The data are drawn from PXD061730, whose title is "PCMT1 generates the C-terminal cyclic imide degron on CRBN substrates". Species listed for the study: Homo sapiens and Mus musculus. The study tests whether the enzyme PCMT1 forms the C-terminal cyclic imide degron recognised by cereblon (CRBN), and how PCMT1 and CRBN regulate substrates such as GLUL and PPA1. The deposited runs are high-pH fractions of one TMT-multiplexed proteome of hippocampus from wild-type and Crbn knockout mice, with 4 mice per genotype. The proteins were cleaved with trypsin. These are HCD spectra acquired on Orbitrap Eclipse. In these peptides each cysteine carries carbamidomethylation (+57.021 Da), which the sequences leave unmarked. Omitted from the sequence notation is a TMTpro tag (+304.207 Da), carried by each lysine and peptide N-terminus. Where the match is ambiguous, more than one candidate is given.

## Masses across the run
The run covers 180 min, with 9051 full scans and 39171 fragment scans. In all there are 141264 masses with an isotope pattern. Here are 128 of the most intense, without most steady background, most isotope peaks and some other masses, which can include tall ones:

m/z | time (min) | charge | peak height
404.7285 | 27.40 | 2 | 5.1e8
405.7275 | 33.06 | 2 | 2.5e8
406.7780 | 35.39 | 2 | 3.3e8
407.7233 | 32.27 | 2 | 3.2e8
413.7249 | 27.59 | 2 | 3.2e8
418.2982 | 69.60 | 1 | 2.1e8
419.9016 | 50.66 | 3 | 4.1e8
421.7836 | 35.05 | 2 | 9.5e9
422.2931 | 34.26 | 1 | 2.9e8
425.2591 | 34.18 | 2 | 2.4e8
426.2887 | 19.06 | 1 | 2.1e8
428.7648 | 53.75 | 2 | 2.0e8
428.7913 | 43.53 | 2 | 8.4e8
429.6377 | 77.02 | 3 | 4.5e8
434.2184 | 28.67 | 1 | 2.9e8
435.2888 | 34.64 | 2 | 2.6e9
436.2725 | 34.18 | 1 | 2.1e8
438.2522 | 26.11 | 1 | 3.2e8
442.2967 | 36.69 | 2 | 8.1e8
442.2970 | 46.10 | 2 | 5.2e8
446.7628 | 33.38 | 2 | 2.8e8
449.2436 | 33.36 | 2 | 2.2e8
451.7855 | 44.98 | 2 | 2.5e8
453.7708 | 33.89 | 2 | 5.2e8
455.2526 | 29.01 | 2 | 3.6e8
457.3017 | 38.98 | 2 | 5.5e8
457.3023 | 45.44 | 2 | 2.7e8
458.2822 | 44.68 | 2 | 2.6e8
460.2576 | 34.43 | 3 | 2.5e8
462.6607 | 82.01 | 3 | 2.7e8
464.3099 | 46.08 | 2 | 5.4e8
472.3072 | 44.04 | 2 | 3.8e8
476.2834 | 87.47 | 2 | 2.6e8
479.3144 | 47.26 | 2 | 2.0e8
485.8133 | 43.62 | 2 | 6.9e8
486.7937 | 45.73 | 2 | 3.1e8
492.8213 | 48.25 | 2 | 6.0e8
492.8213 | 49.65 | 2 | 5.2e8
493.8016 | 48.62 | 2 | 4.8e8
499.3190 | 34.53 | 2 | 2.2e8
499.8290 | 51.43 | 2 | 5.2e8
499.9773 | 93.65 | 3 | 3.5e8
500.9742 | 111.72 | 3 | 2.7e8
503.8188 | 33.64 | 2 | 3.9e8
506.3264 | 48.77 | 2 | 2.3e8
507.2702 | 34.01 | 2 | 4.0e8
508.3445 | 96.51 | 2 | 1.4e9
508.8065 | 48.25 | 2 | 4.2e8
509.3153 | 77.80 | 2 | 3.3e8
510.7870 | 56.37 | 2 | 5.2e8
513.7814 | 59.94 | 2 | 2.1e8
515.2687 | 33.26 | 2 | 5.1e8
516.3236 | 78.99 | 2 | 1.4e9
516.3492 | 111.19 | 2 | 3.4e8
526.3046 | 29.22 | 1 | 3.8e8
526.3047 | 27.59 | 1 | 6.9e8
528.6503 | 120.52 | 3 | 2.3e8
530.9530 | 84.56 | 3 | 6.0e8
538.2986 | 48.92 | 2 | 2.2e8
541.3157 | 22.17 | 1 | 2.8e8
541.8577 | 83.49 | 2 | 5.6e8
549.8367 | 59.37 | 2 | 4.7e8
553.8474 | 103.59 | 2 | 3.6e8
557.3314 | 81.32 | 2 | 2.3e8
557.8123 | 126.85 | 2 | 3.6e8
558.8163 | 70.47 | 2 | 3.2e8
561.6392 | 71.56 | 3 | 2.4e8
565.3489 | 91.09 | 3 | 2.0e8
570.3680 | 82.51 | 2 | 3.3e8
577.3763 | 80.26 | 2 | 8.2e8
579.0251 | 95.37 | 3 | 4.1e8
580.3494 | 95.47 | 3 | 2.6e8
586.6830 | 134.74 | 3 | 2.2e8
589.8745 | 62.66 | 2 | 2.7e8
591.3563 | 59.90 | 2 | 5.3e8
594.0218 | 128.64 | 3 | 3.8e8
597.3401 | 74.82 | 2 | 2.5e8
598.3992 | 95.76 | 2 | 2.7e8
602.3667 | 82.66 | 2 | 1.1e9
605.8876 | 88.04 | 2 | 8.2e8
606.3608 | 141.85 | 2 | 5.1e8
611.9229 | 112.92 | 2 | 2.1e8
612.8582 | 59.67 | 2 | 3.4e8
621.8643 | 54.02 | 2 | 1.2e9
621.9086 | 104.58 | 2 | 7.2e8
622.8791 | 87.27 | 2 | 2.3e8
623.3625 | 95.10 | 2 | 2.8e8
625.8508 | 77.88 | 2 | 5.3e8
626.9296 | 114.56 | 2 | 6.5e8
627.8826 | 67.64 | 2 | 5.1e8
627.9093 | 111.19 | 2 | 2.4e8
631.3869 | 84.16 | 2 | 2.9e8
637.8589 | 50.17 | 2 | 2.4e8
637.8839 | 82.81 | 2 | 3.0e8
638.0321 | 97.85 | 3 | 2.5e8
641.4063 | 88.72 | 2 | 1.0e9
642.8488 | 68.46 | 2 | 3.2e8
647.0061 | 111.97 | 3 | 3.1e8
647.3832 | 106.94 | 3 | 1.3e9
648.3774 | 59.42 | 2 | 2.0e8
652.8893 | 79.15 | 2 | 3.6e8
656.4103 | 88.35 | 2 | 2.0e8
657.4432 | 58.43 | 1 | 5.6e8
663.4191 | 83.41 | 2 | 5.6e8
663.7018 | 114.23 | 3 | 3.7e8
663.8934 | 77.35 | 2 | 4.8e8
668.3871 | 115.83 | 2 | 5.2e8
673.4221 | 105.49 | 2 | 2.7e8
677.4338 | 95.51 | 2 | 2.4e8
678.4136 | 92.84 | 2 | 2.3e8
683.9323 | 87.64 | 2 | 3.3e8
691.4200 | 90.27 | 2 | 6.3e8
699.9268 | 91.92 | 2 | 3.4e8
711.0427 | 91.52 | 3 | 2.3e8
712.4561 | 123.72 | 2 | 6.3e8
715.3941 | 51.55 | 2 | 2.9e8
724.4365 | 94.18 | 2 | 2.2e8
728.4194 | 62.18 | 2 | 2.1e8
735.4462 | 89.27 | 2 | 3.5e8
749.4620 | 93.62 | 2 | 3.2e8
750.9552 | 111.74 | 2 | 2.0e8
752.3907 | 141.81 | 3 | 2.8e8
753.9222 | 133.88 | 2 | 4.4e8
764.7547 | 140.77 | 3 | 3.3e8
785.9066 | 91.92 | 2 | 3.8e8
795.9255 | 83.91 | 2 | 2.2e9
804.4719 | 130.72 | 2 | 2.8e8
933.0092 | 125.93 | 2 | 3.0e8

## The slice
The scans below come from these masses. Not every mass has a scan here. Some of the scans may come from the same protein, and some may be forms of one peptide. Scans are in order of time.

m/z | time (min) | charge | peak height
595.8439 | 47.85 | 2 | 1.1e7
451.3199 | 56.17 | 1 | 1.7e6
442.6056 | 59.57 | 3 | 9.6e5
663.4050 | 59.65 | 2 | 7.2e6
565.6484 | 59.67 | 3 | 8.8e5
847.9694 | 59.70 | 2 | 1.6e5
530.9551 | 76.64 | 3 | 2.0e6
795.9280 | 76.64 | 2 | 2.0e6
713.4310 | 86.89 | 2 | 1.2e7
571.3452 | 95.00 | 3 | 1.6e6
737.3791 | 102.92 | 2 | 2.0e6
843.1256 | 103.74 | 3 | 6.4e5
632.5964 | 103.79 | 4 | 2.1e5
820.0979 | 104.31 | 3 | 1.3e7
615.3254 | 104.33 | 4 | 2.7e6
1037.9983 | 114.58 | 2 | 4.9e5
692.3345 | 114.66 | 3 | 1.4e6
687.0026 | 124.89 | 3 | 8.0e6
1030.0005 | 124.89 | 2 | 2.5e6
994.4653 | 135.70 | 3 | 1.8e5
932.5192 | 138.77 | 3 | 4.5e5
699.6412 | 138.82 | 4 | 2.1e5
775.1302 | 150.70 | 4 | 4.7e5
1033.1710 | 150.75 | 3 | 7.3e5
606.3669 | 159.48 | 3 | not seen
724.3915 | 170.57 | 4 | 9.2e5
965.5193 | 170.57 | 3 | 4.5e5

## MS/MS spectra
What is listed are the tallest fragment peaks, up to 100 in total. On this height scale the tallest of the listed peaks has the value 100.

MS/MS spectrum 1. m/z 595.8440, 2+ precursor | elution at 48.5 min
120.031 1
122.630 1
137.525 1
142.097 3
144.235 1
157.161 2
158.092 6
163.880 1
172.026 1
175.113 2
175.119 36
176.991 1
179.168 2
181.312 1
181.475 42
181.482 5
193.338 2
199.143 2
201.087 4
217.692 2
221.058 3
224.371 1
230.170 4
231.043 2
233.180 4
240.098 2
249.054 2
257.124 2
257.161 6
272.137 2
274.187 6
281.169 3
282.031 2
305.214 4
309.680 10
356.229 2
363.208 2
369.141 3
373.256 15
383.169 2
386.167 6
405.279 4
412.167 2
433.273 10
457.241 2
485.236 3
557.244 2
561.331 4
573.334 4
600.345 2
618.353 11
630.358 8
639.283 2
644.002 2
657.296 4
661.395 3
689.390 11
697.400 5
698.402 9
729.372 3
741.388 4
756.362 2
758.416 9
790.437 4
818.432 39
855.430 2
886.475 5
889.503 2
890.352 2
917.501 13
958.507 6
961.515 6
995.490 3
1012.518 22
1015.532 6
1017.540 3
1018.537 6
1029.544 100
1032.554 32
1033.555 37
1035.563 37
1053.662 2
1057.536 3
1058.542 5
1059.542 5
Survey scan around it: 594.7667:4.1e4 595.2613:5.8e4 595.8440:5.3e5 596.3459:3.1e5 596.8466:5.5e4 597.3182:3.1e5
Match: QQGAEVVR
P(correct): 99%
Competing matches: n/a
Protein: NmrA-like family domain-containing protein 1 (Nmral1, Q8K2T1)
Marked peaks: 175.119 is y1 | 274.187 is y2 | 373.256 is y3 | 573.334 is y5 | 630.358 is y6 | 758.416 is y7 | 433.273 is b1 | 561.331 is b2 | 618.353 is b3 | 689.390 is b4 | 818.432 is b5 | 917.501 is b6 | 158.092 is y1-NH3 | 257.161 is y2-NH3 | 356.229 is y3-NH3 | 741.388 is y7-NH3 | 600.345 is b3-H2O | 405.279 is a1 | 661.395 is a4 | 790.437 is a5 | 889.503 is a6 | 257.124 is QGA internal | 386.167 is QGAE internal | 305.214 is tag ion

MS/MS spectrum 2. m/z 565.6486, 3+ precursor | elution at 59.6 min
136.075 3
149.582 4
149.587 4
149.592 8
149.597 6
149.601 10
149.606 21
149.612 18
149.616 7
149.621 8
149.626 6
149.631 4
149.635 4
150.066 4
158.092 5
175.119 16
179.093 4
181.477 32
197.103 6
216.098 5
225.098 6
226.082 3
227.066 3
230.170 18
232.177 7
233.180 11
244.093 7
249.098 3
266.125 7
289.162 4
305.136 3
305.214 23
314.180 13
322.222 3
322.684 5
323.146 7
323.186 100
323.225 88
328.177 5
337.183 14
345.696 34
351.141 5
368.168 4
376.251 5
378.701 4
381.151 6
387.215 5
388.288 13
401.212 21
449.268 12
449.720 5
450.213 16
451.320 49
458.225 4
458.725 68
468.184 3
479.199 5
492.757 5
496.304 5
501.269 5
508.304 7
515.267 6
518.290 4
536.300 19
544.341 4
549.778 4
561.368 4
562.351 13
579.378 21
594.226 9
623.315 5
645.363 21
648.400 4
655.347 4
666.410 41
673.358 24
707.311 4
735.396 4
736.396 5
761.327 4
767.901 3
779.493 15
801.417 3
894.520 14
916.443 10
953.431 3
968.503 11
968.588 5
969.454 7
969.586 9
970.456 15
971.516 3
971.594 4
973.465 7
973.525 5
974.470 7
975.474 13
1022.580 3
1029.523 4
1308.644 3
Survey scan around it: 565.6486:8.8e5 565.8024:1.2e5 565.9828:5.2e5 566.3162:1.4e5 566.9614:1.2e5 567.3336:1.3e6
Match: GSSHQDLSQK
P(correct): 99%
Competing matches: n/a
Protein: Ribose-phosphate pyrophosphokinase 1 (Prps1, Q9D7G0) (or a close relative)
Marked peaks: 451.320 is y1 | 579.378 is y2 | 666.410 is y3 | 779.493 is y4 | 894.520 is y5 | 1022.580 is y6 | 387.215 is y7^3+ | 449.268 is b2 | 536.300 is b3 | 673.358 is b4 | 337.183 is b4^2+ | 801.417 is b5 | 401.212 is b5^2+ | 916.443 is b6 | 458.725 is b6^2+ | 1029.523 is b7 | 515.267 is b7^2+ | 561.368 is y2-H2O | 562.351 is y2-NH3 | 648.400 is y3-H2O | 518.290 is b3-H2O | 655.347 is b4-H2O | 328.177 is b4-H2O^2+ | 449.720 is b6-H2O^2+ | 450.213 is b6-NH3^2+ | 549.778 is b8-H2O^2+ | 508.304 is a3 | 645.363 is a4 | 381.151 is HQD internal | 468.184 is SHQD internal | 305.214 is tag ion

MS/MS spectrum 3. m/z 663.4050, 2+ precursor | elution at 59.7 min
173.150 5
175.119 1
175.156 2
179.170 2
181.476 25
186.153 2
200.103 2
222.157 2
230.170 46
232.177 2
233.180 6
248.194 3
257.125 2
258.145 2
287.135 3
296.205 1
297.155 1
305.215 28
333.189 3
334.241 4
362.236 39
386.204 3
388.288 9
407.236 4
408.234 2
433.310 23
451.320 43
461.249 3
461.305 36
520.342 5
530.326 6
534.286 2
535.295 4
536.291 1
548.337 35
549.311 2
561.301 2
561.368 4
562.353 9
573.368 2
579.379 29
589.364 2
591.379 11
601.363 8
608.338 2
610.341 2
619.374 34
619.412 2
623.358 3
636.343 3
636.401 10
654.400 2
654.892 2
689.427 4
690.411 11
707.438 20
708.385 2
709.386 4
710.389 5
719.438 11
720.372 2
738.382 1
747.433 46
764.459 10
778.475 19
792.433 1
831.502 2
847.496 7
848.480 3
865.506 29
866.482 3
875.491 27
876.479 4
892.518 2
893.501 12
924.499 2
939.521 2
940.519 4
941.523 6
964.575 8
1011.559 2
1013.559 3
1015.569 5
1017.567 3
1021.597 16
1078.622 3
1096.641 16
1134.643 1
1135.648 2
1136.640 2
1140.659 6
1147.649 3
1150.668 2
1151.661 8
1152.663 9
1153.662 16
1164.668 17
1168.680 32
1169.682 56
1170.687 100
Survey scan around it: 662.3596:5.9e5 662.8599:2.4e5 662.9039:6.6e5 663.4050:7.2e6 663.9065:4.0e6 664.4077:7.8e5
Match: GVSAQQK
P(correct): 99%
Competing matches: n/a
Protein: Protein phosphatase 1 regulatory subunit 29 (Elfn2, Q68FM6)
Marked peaks: 451.320 is y1 | 579.379 is y2 | 707.438 is y3 | 778.475 is y4 | 865.506 is y5 | 964.575 is y6 | 362.236 is b1 | 461.305 is b2 | 548.337 is b3 | 619.374 is b4 | 747.433 is b5 | 875.491 is b6 | 561.368 is y2-H2O | 562.353 is y2-NH3 | 689.427 is y3-H2O | 690.411 is y3-NH3 | 847.496 is y5-H2O | 848.480 is y5-NH3 | 530.326 is b3-H2O | 601.363 is b4-H2O | 334.241 is a1 | 433.310 is a2 | 520.342 is a3 | 591.379 is a4 | 719.438 is a5 | 654.400 is precursor-H2O^2+ | 654.892 is precursor-NH3^2+ | 200.103 is AQ internal | 257.125 is QQ internal | 258.145 is VSA internal | 287.135 is SAQ internal | 386.204 is VSAQ internal | 305.215 is tag ion

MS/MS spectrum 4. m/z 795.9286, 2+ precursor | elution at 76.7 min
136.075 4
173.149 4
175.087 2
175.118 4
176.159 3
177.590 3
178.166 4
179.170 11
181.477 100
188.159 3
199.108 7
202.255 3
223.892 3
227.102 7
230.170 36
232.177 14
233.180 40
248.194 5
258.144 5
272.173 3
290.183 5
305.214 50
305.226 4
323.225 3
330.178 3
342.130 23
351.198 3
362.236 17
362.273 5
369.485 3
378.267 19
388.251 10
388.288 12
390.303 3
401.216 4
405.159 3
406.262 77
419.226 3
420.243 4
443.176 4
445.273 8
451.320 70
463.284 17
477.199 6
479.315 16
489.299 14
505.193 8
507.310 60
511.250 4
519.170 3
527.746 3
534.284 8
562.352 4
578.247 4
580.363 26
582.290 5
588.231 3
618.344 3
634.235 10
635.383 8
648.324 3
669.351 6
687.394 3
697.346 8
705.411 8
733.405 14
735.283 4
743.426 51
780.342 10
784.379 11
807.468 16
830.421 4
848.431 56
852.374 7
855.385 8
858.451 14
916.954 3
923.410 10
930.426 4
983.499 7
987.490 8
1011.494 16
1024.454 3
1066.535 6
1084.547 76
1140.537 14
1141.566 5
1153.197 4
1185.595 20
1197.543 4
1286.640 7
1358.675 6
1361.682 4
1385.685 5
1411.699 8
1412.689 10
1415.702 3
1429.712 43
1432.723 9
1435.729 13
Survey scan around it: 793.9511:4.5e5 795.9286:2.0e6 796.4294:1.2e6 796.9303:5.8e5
Match: TTPEDYEK
P(correct): 99%
Competing matches: n/a
Protein: NmrA-like family domain-containing protein 1 (Nmral1, Q8K2T1)
Marked peaks: 451.320 is y1 | 580.363 is y2 | 743.426 is y3 | 858.451 is y4 | 987.490 is y5 | 1084.547 is y6 | 1185.595 is y7 | 406.262 is b1 | 507.310 is b2 | 733.405 is b4 | 848.431 is b5 | 1011.494 is b6 | 1140.537 is b7 | 562.352 is y2-H2O | 1066.535 is y6-H2O | 489.299 is b2-H2O | 830.421 is b5-H2O | 378.267 is a1 | 479.315 is a2 | 705.411 is a4 | 983.499 is a6 | 199.108 is TP internal | 227.102 is PE internal | 342.130 is PED internal | 443.176 is TPED internal | 505.193 is PEDY internal | 634.235 is PEDYE internal | 136.075 is immonium Y | 305.214 is tag ion

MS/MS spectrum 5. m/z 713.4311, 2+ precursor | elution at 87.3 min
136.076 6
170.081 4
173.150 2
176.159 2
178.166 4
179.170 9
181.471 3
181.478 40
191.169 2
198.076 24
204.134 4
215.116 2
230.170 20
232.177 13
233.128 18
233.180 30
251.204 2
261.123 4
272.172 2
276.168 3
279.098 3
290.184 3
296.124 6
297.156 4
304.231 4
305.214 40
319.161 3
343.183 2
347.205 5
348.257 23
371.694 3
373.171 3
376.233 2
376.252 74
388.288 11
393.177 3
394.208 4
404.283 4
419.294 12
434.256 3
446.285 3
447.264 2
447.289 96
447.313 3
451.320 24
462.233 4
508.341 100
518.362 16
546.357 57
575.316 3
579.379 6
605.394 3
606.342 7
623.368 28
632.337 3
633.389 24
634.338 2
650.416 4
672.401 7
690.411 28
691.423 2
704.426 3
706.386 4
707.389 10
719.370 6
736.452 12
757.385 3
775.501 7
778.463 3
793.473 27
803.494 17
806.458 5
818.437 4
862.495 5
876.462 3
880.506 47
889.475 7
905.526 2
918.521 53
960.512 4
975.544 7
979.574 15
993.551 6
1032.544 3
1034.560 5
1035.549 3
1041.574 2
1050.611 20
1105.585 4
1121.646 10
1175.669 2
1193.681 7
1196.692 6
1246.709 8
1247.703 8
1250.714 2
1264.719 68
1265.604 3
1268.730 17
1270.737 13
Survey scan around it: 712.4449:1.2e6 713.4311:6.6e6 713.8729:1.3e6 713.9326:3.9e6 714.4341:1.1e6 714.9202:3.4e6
Match: AAVSGDVAK
P(correct): 75%
Competing matches: something unlisted (25%)
Marked peaks: 451.320 is y1 | 736.452 is y4 | 793.473 is y5 | 880.506 is y6 | 979.574 is y7 | 1050.611 is y8 | 376.252 is b1 | 447.289 is b2 | 546.357 is b3 | 633.389 is b4 | 690.411 is b5 | 975.544 is b8 | 862.495 is y6-H2O | 672.401 is b5-H2O | 348.257 is a1 | 419.294 is a2 | 518.362 is a3 | 605.394 is a4 | 704.426 is precursor-H2O^2+ | 305.214 is tag ion

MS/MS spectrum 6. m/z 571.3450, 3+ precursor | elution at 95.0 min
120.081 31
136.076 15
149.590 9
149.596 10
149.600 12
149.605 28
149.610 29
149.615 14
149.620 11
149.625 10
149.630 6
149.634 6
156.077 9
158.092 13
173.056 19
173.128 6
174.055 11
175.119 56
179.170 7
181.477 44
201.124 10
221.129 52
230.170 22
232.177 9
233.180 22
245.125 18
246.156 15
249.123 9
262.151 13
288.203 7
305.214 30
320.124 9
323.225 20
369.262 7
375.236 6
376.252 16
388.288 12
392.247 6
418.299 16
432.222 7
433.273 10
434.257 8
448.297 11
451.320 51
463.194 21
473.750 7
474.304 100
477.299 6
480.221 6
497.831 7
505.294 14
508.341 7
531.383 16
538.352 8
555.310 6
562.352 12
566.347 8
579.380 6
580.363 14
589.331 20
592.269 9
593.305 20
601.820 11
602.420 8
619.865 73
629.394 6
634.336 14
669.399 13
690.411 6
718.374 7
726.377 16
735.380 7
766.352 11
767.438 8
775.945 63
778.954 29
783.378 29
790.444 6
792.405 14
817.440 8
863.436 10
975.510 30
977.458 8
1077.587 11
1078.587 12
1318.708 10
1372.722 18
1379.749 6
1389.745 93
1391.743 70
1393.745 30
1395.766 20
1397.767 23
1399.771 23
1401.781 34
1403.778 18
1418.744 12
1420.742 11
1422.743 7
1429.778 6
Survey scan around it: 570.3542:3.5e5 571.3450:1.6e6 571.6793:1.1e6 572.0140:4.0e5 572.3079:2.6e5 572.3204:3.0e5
Match: KGTVEDVISR
P(correct): 99%
Competing matches: n/a
Protein: NF-kappa-B-repressing factor (Nkrf, Q8BY02)
Marked peaks: 175.119 is y1 | 262.151 is y2 | 375.236 is y3 | 474.304 is y4 | 589.331 is y5 | 718.374 is y6 | 817.440 is y7 | 975.510 is y9 | 369.262 is b1^2+ | 448.297 is b3^2+ | 497.831 is b4^2+ | 562.352 is b5^2+ | 619.865 is b6^2+ | 669.399 is b7^2+ | 158.092 is y1-NH3 | 245.125 is y2-NH3 | 305.214 is tag ion

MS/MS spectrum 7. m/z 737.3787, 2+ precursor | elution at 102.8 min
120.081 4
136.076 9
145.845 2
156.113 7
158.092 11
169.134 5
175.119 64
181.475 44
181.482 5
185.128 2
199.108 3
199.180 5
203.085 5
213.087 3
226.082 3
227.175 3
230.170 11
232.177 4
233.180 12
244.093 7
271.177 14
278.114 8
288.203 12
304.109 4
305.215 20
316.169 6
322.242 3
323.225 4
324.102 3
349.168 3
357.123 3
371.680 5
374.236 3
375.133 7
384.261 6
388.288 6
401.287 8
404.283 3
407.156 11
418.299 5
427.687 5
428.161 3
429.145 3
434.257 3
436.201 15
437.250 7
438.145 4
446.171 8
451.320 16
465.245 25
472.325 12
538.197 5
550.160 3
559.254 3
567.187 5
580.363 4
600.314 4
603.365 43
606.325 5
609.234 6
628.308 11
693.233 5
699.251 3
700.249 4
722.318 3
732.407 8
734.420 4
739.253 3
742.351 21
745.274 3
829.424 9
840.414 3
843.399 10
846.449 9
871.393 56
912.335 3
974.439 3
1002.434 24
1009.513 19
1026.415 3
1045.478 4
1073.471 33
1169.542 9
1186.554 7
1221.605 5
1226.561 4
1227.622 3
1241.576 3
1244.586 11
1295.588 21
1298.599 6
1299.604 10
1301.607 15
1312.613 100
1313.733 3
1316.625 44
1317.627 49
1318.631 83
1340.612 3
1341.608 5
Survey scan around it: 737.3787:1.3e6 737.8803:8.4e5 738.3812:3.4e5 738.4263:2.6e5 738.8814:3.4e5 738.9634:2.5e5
Match: CYNEMALIR
P(correct): 99%
Competing matches: n/a
Protein: (E3-independent) E2 ubiquitin-conjugating enzyme UBE2O (Ube2o, Q6ZPJ3)
Marked peaks: 175.119 is y1 | 288.203 is y2 | 401.287 is y3 | 472.325 is y4 | 603.365 is y5 | 732.407 is y6 | 846.449 is y7 | 1009.513 is y8 | 465.245 is b1 | 628.308 is b2 | 742.351 is b3 | 871.393 is b4 | 1002.434 is b5 | 1073.471 is b6 | 1186.554 is b7 | 158.092 is y1-NH3 | 271.177 is y2-NH3 | 384.261 is y3-NH3 | 829.424 is y7-NH3 | 437.250 is a1 | 600.314 is a2 | 843.399 is a4 | 974.439 is a5 | 1045.478 is a6 | 316.169 is MAL internal | 357.123 is NEM-H2O internal | 375.133 is NEM internal | 407.156 is YNE internal | 446.171 is NEMA internal | 538.197 is YNEM internal | 136.076 is immonium Y | 305.215 is tag ion

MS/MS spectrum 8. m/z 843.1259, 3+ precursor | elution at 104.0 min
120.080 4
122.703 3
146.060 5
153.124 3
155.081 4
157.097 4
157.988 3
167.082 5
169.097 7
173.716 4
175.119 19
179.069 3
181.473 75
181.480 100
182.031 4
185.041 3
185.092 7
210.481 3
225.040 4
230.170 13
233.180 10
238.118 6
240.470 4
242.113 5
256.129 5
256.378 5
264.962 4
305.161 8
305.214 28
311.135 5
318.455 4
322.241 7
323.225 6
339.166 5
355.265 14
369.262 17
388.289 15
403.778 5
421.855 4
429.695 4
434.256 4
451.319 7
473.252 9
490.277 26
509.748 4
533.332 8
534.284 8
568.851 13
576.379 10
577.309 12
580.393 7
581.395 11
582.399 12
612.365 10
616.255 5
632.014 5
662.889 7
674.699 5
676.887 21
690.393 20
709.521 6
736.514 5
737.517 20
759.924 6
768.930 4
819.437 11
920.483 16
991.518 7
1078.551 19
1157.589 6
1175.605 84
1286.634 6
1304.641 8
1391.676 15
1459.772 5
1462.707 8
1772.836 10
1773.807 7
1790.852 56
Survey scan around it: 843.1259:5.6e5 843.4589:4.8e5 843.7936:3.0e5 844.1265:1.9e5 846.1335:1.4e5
Match: KPGSSASEPSATELSPAFR
P(correct): 99%
Competing matches: n/a
Protein: Proline rich 36 (Prr36, E9PV26)
Marked peaks: 175.119 is y1 | 490.277 is y4 | 577.309 is y5 | 690.393 is y6 | 819.437 is y7 | 920.483 is y8 | 991.518 is y9 | 1078.551 is y10 | 1175.605 is y11 | 1304.641 is y12 | 1391.676 is y13 | 1462.707 is y14 | 1790.852 is y18 | 737.517 is b1 | 369.262 is b1^2+ | 533.332 is b5^2+ | 568.851 is b6^2+ | 612.365 is b7^2+ | 676.887 is b8^2+ | 768.930 is b10^2+ | 305.161 is y2-NH3 | 473.252 is y4-NH3 | 1157.589 is y11-H2O | 1286.634 is y12-H2O | 1772.836 is y18-H2O | 759.924 is b10-H2O^2+ | 709.521 is a1 | 155.081 is PG internal | 157.097 is PS-CO internal | 167.082 is PS-H2O internal | 169.097 is PA internal | 185.092 is PS internal | 238.118 is PSA-H2O internal | 242.113 is PGS internal | 256.129 is PSA internal | 120.080 is immonium F | 305.214 is tag ion

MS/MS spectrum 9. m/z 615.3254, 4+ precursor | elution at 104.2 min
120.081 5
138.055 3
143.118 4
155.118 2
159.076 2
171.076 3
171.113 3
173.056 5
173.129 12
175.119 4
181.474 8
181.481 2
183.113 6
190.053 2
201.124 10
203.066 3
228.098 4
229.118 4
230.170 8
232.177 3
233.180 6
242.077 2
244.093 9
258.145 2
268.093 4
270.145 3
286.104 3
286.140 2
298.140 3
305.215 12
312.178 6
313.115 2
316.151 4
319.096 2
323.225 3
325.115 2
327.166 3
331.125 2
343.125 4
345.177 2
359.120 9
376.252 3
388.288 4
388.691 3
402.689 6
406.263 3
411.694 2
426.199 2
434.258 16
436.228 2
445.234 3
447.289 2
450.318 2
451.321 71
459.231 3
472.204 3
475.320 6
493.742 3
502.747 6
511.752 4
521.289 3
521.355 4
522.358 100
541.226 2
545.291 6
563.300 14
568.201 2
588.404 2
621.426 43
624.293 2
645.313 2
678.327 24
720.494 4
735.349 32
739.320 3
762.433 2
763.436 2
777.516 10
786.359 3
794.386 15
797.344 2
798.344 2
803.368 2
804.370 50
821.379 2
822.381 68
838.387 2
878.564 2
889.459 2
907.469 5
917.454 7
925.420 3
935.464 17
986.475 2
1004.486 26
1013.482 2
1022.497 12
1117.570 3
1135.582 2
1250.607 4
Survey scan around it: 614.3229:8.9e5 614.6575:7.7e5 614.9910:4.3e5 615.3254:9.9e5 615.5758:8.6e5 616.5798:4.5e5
Match: EEDGSLSLDGADSTGVVAK
P(correct): 99%
Competing matches: n/a
Protein: Transcription intermediary factor 1-beta (Trim28, Q62318)
Marked peaks: 451.321 is y1 | 522.358 is y2 | 621.426 is y3 | 720.494 is y4 | 777.516 is y5 | 878.564 is y6 | 434.258 is b1 | 563.300 is b2 | 678.327 is b3 | 735.349 is b4 | 822.381 is b5 | 935.464 is b6 | 1022.497 is b7 | 1135.582 is b8 | 1250.607 is b9 | 545.291 is b2-H2O | 804.370 is b5-H2O | 917.454 is b6-H2O | 1004.486 is b7-H2O | 1117.570 is b8-H2O | 406.263 is a1 | 794.386 is a5 | 907.469 is a6 | 143.118 is VA-CO internal | 159.076 is TG internal | 171.113 is VA internal | 173.056 is DG internal | 173.129 is SL-CO internal | 183.113 is SL-H2O internal | 201.124 is SL internal | 203.066 is DS internal | 229.118 is LD internal | 244.093 is DGA internal | 258.145 is GSL internal | 286.140 is LDG internal | 298.140 is SLD-H2O internal | 316.151 is SLD internal | 331.125 is GADS internal | 345.177 is GSLS internal | 359.120 is DGAD internal | 305.215 is tag ion

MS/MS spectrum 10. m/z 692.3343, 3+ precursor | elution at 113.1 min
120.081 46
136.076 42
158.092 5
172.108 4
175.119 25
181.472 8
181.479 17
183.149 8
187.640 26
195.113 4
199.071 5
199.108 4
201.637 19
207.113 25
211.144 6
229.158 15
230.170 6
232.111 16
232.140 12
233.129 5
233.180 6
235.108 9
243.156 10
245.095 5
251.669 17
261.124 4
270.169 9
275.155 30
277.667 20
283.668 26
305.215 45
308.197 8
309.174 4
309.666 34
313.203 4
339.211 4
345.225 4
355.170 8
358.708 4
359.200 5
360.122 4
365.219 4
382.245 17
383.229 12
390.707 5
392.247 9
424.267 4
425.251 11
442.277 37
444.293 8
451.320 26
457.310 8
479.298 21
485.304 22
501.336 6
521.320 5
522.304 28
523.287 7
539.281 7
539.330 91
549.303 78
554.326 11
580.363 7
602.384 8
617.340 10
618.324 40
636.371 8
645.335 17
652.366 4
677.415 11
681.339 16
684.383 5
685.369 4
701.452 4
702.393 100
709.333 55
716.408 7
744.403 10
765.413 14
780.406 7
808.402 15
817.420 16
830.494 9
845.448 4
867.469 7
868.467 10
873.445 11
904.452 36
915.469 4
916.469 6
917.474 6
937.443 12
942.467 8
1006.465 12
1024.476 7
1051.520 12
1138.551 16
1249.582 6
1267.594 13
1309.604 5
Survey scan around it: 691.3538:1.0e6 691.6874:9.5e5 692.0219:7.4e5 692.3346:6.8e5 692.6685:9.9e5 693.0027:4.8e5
Match: PM(ox)CVESFSDYPPLGR
P(correct): 90%
Competing matches: P(ox)MCVESFSDYPPLGR (5%)
The fragments leave the site open.
Protein: Elongation factor 1-alpha 1 (Eef1a1, P10126) (or a close relative)
Marked peaks (first sequence): 175.119 is y1 | 232.140 is y2 | 345.225 is y3 | 442.277 is y4 | 539.330 is y5 | 270.169 is y5^2+ | 702.393 is y6 | 817.420 is y7 | 904.452 is y8 | 1051.520 is y9 | 1138.551 is y10 | 1267.594 is y11 | 549.303 is b2 | 709.333 is b3 | 808.402 is b4 | 937.443 is b5 | 1024.476 is b6 | 158.092 is y1-NH3 | 424.267 is y4-H2O | 425.251 is y4-NH3 | 522.304 is y5-NH3 | 685.369 is y6-NH3 | 1249.582 is y11-H2O | 485.304 is b2-CH4SO | 645.335 is b3-CH4SO | 744.403 is b4-CH4SO | 873.445 is b5-CH4SO | 1006.465 is b6-H2O | 1309.604 is b9-CH4SO | 681.339 is a3 | 780.406 is a4 | 183.149 is PL-CO internal | 195.113 is PP internal | 207.113 is SF-CO internal | 211.144 is PL internal | 233.129 is YP-CO internal | 235.108 is SF internal | 261.124 is YP internal | 308.197 is PPL internal | 365.219 is PPLG internal | 120.081 is immonium F | 136.076 is immonium Y | 305.215 is tag ion

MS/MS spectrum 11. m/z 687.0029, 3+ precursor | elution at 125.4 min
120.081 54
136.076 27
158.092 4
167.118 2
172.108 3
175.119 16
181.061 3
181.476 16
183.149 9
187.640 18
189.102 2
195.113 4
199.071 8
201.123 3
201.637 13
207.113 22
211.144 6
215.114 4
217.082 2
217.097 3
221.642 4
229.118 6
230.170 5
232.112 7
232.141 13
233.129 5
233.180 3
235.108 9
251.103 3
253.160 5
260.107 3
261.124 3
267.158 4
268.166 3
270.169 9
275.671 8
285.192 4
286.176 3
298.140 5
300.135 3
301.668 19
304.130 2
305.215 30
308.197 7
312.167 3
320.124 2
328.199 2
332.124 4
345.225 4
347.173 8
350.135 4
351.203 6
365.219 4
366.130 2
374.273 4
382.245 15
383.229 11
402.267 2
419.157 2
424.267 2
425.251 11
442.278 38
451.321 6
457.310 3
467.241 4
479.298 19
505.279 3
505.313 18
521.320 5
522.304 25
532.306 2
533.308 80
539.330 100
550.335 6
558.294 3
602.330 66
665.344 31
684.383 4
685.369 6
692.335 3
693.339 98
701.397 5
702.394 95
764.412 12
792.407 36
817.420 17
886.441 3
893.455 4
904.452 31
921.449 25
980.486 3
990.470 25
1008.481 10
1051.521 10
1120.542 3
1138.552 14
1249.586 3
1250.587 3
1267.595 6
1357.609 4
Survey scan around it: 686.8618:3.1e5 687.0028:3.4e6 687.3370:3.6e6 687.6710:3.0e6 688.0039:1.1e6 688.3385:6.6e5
Compared with scan 10, this peptide measures about 15.99 Da lighter. Recurring here: scan 10's y5, y5^2+, y6, y7, y8, y9, y10 and y11. Shifted by that mass: that scan's b2 to 533.308, b3 to 693.339, b4 to 792.407, b5 to 921.449, b6 to 1008.481.
Match: PMCVESFSDYPPLGR
P(correct): 99%
Competing matches: n/a
Protein: Elongation factor 1-alpha 1 (Eef1a1, P10126) (or a close relative)
Marked peaks: 175.119 is y1 | 232.141 is y2 | 345.225 is y3 | 442.278 is y4 | 221.642 is y4^2+ | 539.330 is y5 | 270.169 is y5^2+ | 702.394 is y6 | 817.420 is y7 | 904.452 is y8 | 1051.521 is y9 | 1138.552 is y10 | 1267.595 is y11 | 402.267 is b1 | 533.308 is b2 | 693.339 is b3 | 792.407 is b4 | 921.449 is b5 | 1008.481 is b6 | 1357.609 is b9 | 158.092 is y1-NH3 | 215.114 is y2-NH3 | 328.199 is y3-NH3 | 424.267 is y4-H2O | 425.251 is y4-NH3 | 522.304 is y5-NH3 | 685.369 is y6-NH3 | 886.441 is y8-H2O | 1120.542 is y10-H2O | 1249.586 is y11-H2O | 990.470 is b6-H2O | 374.273 is a1 | 505.313 is a2 | 665.344 is a3 | 764.412 is a4 | 893.455 is a5 | 980.486 is a6 | 167.118 is PP-CO internal | 183.149 is PL-CO internal | 195.113 is PP internal | 199.071 is ES-H2O internal | 201.123 is VE-CO internal | 207.113 is SF-CO internal | 211.144 is PL internal | 217.082 is ES internal | 217.097 is SF-H2O internal | 229.118 is VE internal | 232.112 is CV-CO internal | 233.129 is YP-CO internal | 235.108 is SF internal | 260.107 is CV internal | 261.124 is YP internal | 268.166 is PLG internal | 308.197 is PPL internal | 332.124 is FSD-H2O internal | 350.135 is FSD internal | 365.219 is PPLG internal | 366.130 is SDY internal | 120.081 is immonium F | 136.076 is immonium Y | 305.215 is tag ion | 1250.587 is y11-H2O 13C

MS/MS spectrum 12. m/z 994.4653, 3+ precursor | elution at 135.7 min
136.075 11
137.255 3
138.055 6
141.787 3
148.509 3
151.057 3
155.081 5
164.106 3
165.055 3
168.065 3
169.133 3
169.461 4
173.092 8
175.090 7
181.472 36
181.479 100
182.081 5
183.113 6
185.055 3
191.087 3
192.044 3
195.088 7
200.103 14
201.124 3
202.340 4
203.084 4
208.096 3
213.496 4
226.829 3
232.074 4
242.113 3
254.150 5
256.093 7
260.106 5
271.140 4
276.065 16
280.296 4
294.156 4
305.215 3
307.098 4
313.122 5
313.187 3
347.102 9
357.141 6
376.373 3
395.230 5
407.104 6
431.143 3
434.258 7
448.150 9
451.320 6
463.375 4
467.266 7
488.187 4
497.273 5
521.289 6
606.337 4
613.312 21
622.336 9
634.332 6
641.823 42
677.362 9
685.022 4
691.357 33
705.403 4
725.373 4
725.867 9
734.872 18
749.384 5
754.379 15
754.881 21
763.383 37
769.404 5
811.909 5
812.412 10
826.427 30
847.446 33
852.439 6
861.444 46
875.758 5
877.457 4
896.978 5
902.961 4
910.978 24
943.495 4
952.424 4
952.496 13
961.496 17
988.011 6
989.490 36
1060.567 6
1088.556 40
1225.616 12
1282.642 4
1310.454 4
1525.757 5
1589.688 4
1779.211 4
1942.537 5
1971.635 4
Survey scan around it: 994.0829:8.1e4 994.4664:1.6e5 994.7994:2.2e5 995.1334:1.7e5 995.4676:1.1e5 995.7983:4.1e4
Match: ESTFGYVHGVSGPVVTACDMAGAAMY
P(correct): 99%
Competing matches: n/a
Protein: V-type proton ATPase catalytic subunit A (Atp6v1a, P50516)
Marked peaks: 182.081 is y1 | 313.122 is y2 | 434.258 is b1 | 521.289 is b2 | 622.336 is b3 | 769.404 is b4 | 826.427 is b5 | 989.490 is b6 | 1088.556 is b7 | 1225.616 is b8 | 613.312 is b8^2+ | 1282.642 is b9 | 641.823 is b9^2+ | 691.357 is b10^2+ | 734.872 is b11^2+ | 1525.757 is b12 | 763.383 is b12^2+ | 811.909 is b13^2+ | 861.444 is b14^2+ | 910.978 is b15^2+ | 961.496 is b16^2+ | 725.867 is b11-H2O^2+ | 754.379 is b12-H2O^2+ | 852.439 is b14-H2O^2+ | 952.496 is b16-H2O^2+ | 988.011 is b17-H2O^2+ | 1060.567 is a7 | 155.081 is GP internal | 173.092 is TA internal | 175.090 is MA-CO internal | 183.113 is VT-H2O internal | 195.088 is HG internal | 200.103 is AGA internal | 201.124 is VT internal | 203.084 is MA internal | 232.074 is AC internal | 242.113 is SGP internal | 254.150 is GPV internal | 260.106 is MAG internal | 271.140 is AGAA internal | 276.065 is CD internal | 294.156 is VHG internal | 347.102 is ACD internal | 407.104 is CDM internal | 448.150 is TACD internal | 136.075 is immonium Y | 305.215 is tag ion | 754.881 is b12-H2O^2+ 13C | 812.412 is b13^2+ 13C

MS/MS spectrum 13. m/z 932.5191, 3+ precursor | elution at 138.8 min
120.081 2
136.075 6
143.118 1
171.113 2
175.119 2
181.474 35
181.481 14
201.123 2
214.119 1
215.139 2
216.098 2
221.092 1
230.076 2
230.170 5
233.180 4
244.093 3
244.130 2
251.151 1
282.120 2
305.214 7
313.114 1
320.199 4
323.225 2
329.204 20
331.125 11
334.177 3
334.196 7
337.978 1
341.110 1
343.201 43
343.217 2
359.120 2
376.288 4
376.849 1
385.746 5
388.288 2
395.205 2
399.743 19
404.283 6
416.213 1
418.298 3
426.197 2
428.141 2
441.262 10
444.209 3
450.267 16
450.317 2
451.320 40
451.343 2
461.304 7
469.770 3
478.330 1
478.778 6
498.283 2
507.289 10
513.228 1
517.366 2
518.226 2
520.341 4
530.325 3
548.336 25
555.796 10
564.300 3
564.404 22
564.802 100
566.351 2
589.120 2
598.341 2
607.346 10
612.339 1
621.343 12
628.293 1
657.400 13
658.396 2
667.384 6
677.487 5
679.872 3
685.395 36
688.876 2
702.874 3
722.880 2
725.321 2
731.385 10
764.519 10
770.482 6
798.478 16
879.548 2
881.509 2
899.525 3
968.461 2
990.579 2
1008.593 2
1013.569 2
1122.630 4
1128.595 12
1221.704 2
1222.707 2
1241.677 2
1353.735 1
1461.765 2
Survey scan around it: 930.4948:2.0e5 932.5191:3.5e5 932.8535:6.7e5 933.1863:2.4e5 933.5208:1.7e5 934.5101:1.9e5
Match: VGSHITGGDIYGIVNEN(deam)SLIK
P(correct): 99%
Competing matches: n/a
Protein: V-type proton ATPase catalytic subunit A (Atp6v1a, P50516)
Marked peaks: 451.320 is y1 | 564.404 is y2 | 677.487 is y3 | 764.519 is y4 | 879.548 is y5 | 1008.593 is y6 | 1122.630 is y7 | 1221.704 is y8 | 404.283 is b1 | 461.304 is b2 | 548.336 is b3 | 685.395 is b4 | 343.201 is b4^2+ | 798.478 is b5 | 399.743 is b5^2+ | 899.525 is b6 | 450.267 is b6^2+ | 478.778 is b7^2+ | 1013.569 is b8 | 507.289 is b8^2+ | 1128.595 is b9 | 564.802 is b9^2+ | 1241.677 is b10 | 621.343 is b10^2+ | 702.874 is b11^2+ | 1461.765 is b12 | 731.385 is b12^2+ | 990.579 is y6-H2O | 530.325 is b3-H2O | 667.384 is b4-H2O | 334.196 is b4-H2O^2+ | 881.509 is b6-H2O | 441.262 is b6-H2O^2+ | 469.770 is b7-H2O^2+ | 498.283 is b8-H2O^2+ | 555.796 is b9-H2O^2+ | 612.339 is b10-H2O^2+ | 376.288 is a1 | 520.341 is a3 | 657.400 is a4 | 770.482 is a5 | 143.118 is GI-CO internal | 171.113 is GI internal | 201.123 is SL internal | 214.119 is VN internal | 215.139 is IT internal | 216.098 is TGG internal | 221.092 is YG internal | 230.076 is GGD internal | 244.093 is NE internal | 251.151 is HI internal | 282.120 is GSH internal | 331.125 is TGGD internal | 334.177 is IYG internal | 341.110 is NEN(deam)-H2O internal | 359.120 is NEN(deam) internal | 395.205 is GSHI internal | 136.075 is immonium Y | 305.214 is tag ion | 1222.707 is y8 13C

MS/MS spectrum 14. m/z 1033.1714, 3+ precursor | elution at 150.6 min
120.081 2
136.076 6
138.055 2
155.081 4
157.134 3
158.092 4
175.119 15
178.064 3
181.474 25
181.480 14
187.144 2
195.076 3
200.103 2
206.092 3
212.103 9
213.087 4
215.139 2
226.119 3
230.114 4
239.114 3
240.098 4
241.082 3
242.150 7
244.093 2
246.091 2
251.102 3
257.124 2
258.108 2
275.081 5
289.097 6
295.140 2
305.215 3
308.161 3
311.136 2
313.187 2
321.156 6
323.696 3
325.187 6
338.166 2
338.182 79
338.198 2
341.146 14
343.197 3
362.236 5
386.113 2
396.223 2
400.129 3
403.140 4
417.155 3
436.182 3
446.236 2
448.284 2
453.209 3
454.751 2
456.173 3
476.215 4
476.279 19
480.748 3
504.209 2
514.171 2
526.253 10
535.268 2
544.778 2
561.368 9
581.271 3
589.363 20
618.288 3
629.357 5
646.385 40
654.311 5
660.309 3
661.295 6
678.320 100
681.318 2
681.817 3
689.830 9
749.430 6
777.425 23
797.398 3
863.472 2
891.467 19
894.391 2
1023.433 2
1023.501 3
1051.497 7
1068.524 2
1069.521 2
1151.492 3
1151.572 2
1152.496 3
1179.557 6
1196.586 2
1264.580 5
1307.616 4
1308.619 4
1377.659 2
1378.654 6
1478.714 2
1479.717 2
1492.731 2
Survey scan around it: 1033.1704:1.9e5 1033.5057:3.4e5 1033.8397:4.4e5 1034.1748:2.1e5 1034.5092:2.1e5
Match: GNLGMNCQQALQTLIQETDPGADYR
P(correct): 99%
Competing matches: n/a
Protein: Golgi apparatus protein 1 (Glg1, Q61543)
Marked peaks: 175.119 is y1 | 338.182 is y2 | 453.209 is y3 | 581.271 is y5 | 678.320 is y6 | 894.391 is y8 | 1023.433 is y9 | 1151.492 is y10 | 1264.580 is y11 | 1377.659 is y12 | 1478.714 is y13 | 362.236 is b1 | 476.279 is b2 | 589.363 is b3 | 646.385 is b4 | 777.425 is b5 | 891.467 is b6 | 1051.497 is b7 | 1179.557 is b8 | 1307.616 is b9 | 1378.654 is b10 | 158.092 is y1-NH3 | 321.156 is y2-NH3 | 436.182 is y3-NH3 | 660.309 is y6-H2O | 661.295 is y6-NH3 | 629.357 is b4-NH3 | 448.284 is a2 | 561.368 is a3 | 749.430 is a5 | 863.472 is a6 | 1023.501 is a7 | 155.081 is PG internal | 187.144 is TL-CO internal | 200.103 is QA internal | 212.103 is QT-H2O internal | 213.087 is DP internal | 215.139 is TL internal | 226.119 is PGA internal | 230.114 is QT internal | 240.098 is QE-H2O internal | 242.150 is LQ internal | 244.093 is GAD internal | 246.091 is MN internal | 257.124 is QQ internal | 258.108 is QE internal | 275.081 is NC internal | 289.097 is CQ internal | 313.187 is QAL internal | 325.187 is LQT-H2O internal | 341.146 is DPGA internal | 343.197 is LQT internal | 403.140 is NCQ internal | 417.155 is CQQ internal | 504.209 is PGADY internal | 136.076 is immonium Y | 305.215 is tag ion | 1152.496 is y10 13C | 1308.619 is b9 13C | 1479.717 is y13 13C

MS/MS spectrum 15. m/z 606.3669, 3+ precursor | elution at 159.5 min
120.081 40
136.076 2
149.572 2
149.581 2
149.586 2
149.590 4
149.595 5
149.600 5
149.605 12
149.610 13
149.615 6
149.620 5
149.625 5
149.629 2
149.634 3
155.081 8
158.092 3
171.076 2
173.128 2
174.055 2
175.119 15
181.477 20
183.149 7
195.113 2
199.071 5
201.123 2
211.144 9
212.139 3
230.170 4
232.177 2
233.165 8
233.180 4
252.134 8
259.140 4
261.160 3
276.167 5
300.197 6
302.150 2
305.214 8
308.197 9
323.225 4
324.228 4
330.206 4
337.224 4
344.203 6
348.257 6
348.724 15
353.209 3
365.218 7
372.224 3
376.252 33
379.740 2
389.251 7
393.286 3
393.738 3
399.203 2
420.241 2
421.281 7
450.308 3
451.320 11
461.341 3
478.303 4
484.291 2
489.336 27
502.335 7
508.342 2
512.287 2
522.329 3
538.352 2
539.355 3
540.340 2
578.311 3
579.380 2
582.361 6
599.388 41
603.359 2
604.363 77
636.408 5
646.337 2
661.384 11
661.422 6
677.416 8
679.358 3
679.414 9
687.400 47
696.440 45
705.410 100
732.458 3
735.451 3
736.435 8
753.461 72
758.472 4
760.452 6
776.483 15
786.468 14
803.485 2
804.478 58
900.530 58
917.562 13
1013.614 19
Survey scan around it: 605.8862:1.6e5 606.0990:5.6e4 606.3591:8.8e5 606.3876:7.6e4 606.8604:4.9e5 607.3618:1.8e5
Match: ALDTVLFGPPLLTR
P(correct): 99%
Competing matches: n/a
Protein: Stromal interaction molecule 1 (Stim1, P70302)
Marked peaks: 175.119 is y1 | 276.167 is y2 | 389.251 is y3 | 502.335 is y4 | 599.388 is y5 | 300.197 is y5^2+ | 696.440 is y6 | 348.724 is y6^2+ | 753.461 is y7 | 900.530 is y8 | 1013.614 is y9 | 376.252 is b1 | 489.336 is b2 | 604.363 is b3 | 705.410 is b4 | 804.478 is b5 | 917.562 is b6 | 158.092 is y1-NH3 | 259.140 is y2-NH3 | 372.224 is y3-NH3 | 582.361 is y5-NH3 | 679.414 is y6-NH3 | 735.451 is y7-H2O | 736.435 is y7-NH3 | 687.400 is b4-H2O | 786.468 is b5-H2O | 348.257 is a1 | 461.341 is a2 | 677.416 is a4 | 776.483 is a5 | 155.081 is GP internal | 173.128 is TV-CO internal | 183.149 is PL-CO internal | 195.113 is PP internal | 201.123 is TV internal | 211.144 is PL internal | 233.165 is LF-CO internal | 252.134 is GPP internal | 261.160 is LF internal | 302.150 is FGP internal | 308.197 is PPL internal | 324.228 is PLL internal | 365.218 is GPPL internal | 399.203 is FGPP internal | 421.281 is PPLL internal | 522.329 is PPLLT internal | 120.081 is immonium F | 305.214 is tag ion

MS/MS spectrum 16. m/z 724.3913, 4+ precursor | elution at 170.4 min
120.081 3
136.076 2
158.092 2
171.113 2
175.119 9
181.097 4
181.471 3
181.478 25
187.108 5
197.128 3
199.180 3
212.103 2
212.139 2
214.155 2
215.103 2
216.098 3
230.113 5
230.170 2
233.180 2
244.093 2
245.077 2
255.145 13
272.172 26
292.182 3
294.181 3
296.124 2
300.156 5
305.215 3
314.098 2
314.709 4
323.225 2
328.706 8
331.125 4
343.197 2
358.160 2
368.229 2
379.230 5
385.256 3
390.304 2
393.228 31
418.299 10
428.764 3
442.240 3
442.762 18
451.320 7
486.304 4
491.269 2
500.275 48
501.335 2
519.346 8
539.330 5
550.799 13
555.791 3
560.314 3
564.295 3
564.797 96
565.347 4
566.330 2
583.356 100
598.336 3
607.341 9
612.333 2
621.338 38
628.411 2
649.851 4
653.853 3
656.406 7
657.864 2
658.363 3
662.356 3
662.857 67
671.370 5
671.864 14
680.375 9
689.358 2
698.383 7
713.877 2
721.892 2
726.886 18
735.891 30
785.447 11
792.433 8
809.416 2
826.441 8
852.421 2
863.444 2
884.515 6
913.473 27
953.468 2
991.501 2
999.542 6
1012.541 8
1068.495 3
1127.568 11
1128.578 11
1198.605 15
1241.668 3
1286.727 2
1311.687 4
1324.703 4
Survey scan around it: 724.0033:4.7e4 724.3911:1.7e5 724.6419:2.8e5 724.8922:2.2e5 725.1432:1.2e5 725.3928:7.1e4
Match: ITHEVDELTQIIADVSQDPTLPR
P(correct): 99%
Competing matches: n/a
Protein: DNA-directed RNA polymerase II subunit RPB9 (Polr2i, P60898)
Marked peaks: 175.119 is y1 | 272.172 is y2 | 385.256 is y3 | 486.304 is y4 | 583.356 is y5 | 292.182 is y5^2+ | 698.383 is y6 | 826.441 is y7 | 913.473 is y8 | 1012.541 is y9 | 1127.568 is y10 | 1198.605 is y11 | 1311.687 is y12 | 418.299 is b1 | 519.346 is b2 | 656.406 is b3 | 328.706 is b3^2+ | 785.447 is b4 | 393.228 is b4^2+ | 884.515 is b5 | 442.762 is b5^2+ | 999.542 is b6 | 500.275 is b6^2+ | 1128.578 is b7 | 564.797 is b7^2+ | 1241.668 is b8 | 621.338 is b8^2+ | 671.864 is b9^2+ | 735.891 is b10^2+ | 792.433 is b11^2+ | 158.092 is y1-NH3 | 255.145 is y2-NH3 | 368.229 is y3-NH3 | 565.347 is y5-H2O | 566.330 is y5-NH3 | 680.375 is y6-H2O | 809.416 is y7-NH3 | 501.335 is b2-H2O | 491.269 is b6-H2O^2+ | 555.791 is b7-H2O^2+ | 612.333 is b8-H2O^2+ | 1324.703 is b9-H2O | 662.857 is b9-H2O^2+ | 726.886 is b10-H2O^2+ | 390.304 is a1 | 628.411 is a3 | 187.108 is VS internal | 212.103 is TQ-H2O internal | 215.103 is VD internal | 216.098 is SQ internal | 230.113 is TQ internal | 244.093 is QD internal | 245.077 is DE internal | 300.156 is IAD internal | 331.125 is SQD internal | 343.197 is LTQ internal | 358.160 is DEL internal | 305.215 is tag ion

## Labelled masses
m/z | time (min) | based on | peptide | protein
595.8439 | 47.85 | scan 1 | QQGAEVVR | Nmral1
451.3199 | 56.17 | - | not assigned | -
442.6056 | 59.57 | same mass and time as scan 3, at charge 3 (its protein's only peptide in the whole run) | GVSAQQK | Elfn2 (rests on one peptide)
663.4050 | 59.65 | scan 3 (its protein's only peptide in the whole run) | GVSAQQK | Elfn2 (rests on one peptide)
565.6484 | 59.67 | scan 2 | GSSHQDLSQK | Prps1 (or a close relative)
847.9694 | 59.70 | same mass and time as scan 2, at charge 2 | GSSHQDLSQK | Prps1 (or a close relative)
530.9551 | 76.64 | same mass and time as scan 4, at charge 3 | TTPEDYEK | Nmral1
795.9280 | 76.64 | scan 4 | TTPEDYEK | Nmral1
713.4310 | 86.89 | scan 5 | AAVSGDVAK (uncertain) | -
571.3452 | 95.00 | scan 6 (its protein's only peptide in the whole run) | KGTVEDVISR | Nkrf (rests on one peptide)
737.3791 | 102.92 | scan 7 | CYNEMALIR | Ube2o
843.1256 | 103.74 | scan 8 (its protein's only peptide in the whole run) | KPGSSASEPSATELSPAFR | Prr36 (rests on one peptide)
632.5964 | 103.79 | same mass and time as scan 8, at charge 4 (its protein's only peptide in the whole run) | KPGSSASEPSATELSPAFR | Prr36 (rests on one peptide)
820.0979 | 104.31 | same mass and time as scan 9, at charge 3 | EEDGSLSLDGADSTGVVAK | Trim28
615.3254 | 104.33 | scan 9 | EEDGSLSLDGADSTGVVAK | Trim28
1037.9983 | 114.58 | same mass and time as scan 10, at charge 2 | PM(ox)CVESFSDYPPLGR (site uncertain) | Eef1a1 (or a close relative)
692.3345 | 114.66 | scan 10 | PM(ox)CVESFSDYPPLGR (site uncertain) | Eef1a1 (or a close relative)
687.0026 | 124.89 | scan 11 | PMCVESFSDYPPLGR | Eef1a1 (or a close relative)
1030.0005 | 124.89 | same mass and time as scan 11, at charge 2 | PMCVESFSDYPPLGR | Eef1a1 (or a close relative)
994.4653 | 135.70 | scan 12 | ESTFGYVHGVSGPVVTACDMAGAAMY | Atp6v1a
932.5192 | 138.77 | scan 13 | VGSHITGGDIYGIVNEN(deam)SLIK | Atp6v1a
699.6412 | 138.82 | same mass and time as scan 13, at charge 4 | VGSHITGGDIYGIVNEN(deam)SLIK | Atp6v1a
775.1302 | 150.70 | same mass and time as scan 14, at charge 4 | GNLGMNCQQALQTLIQETDPGADYR | Glg1
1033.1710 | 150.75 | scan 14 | GNLGMNCQQALQTLIQETDPGADYR | Glg1
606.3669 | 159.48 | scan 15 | ALDTVLFGPPLLTR | Stim1
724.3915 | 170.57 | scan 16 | ITHEVDELTQIIADVSQDPTLPR | Polr2i
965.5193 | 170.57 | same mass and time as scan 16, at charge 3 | ITHEVDELTQIIADVSQDPTLPR | Polr2i

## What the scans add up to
- Scans 1 and 4: 2 peptides of NmrA-like family domain-containing protein 1 (Nmral1, Q8K2T1). These scans cover residues 49-56 and 251-258 of its 309 residues.
- Scans 12 and 13: 2 peptides of V-type proton ATPase catalytic subunit A (Atp6v1a, P50516). These scans cover residues 15-40 and 143-163 of its 617 residues.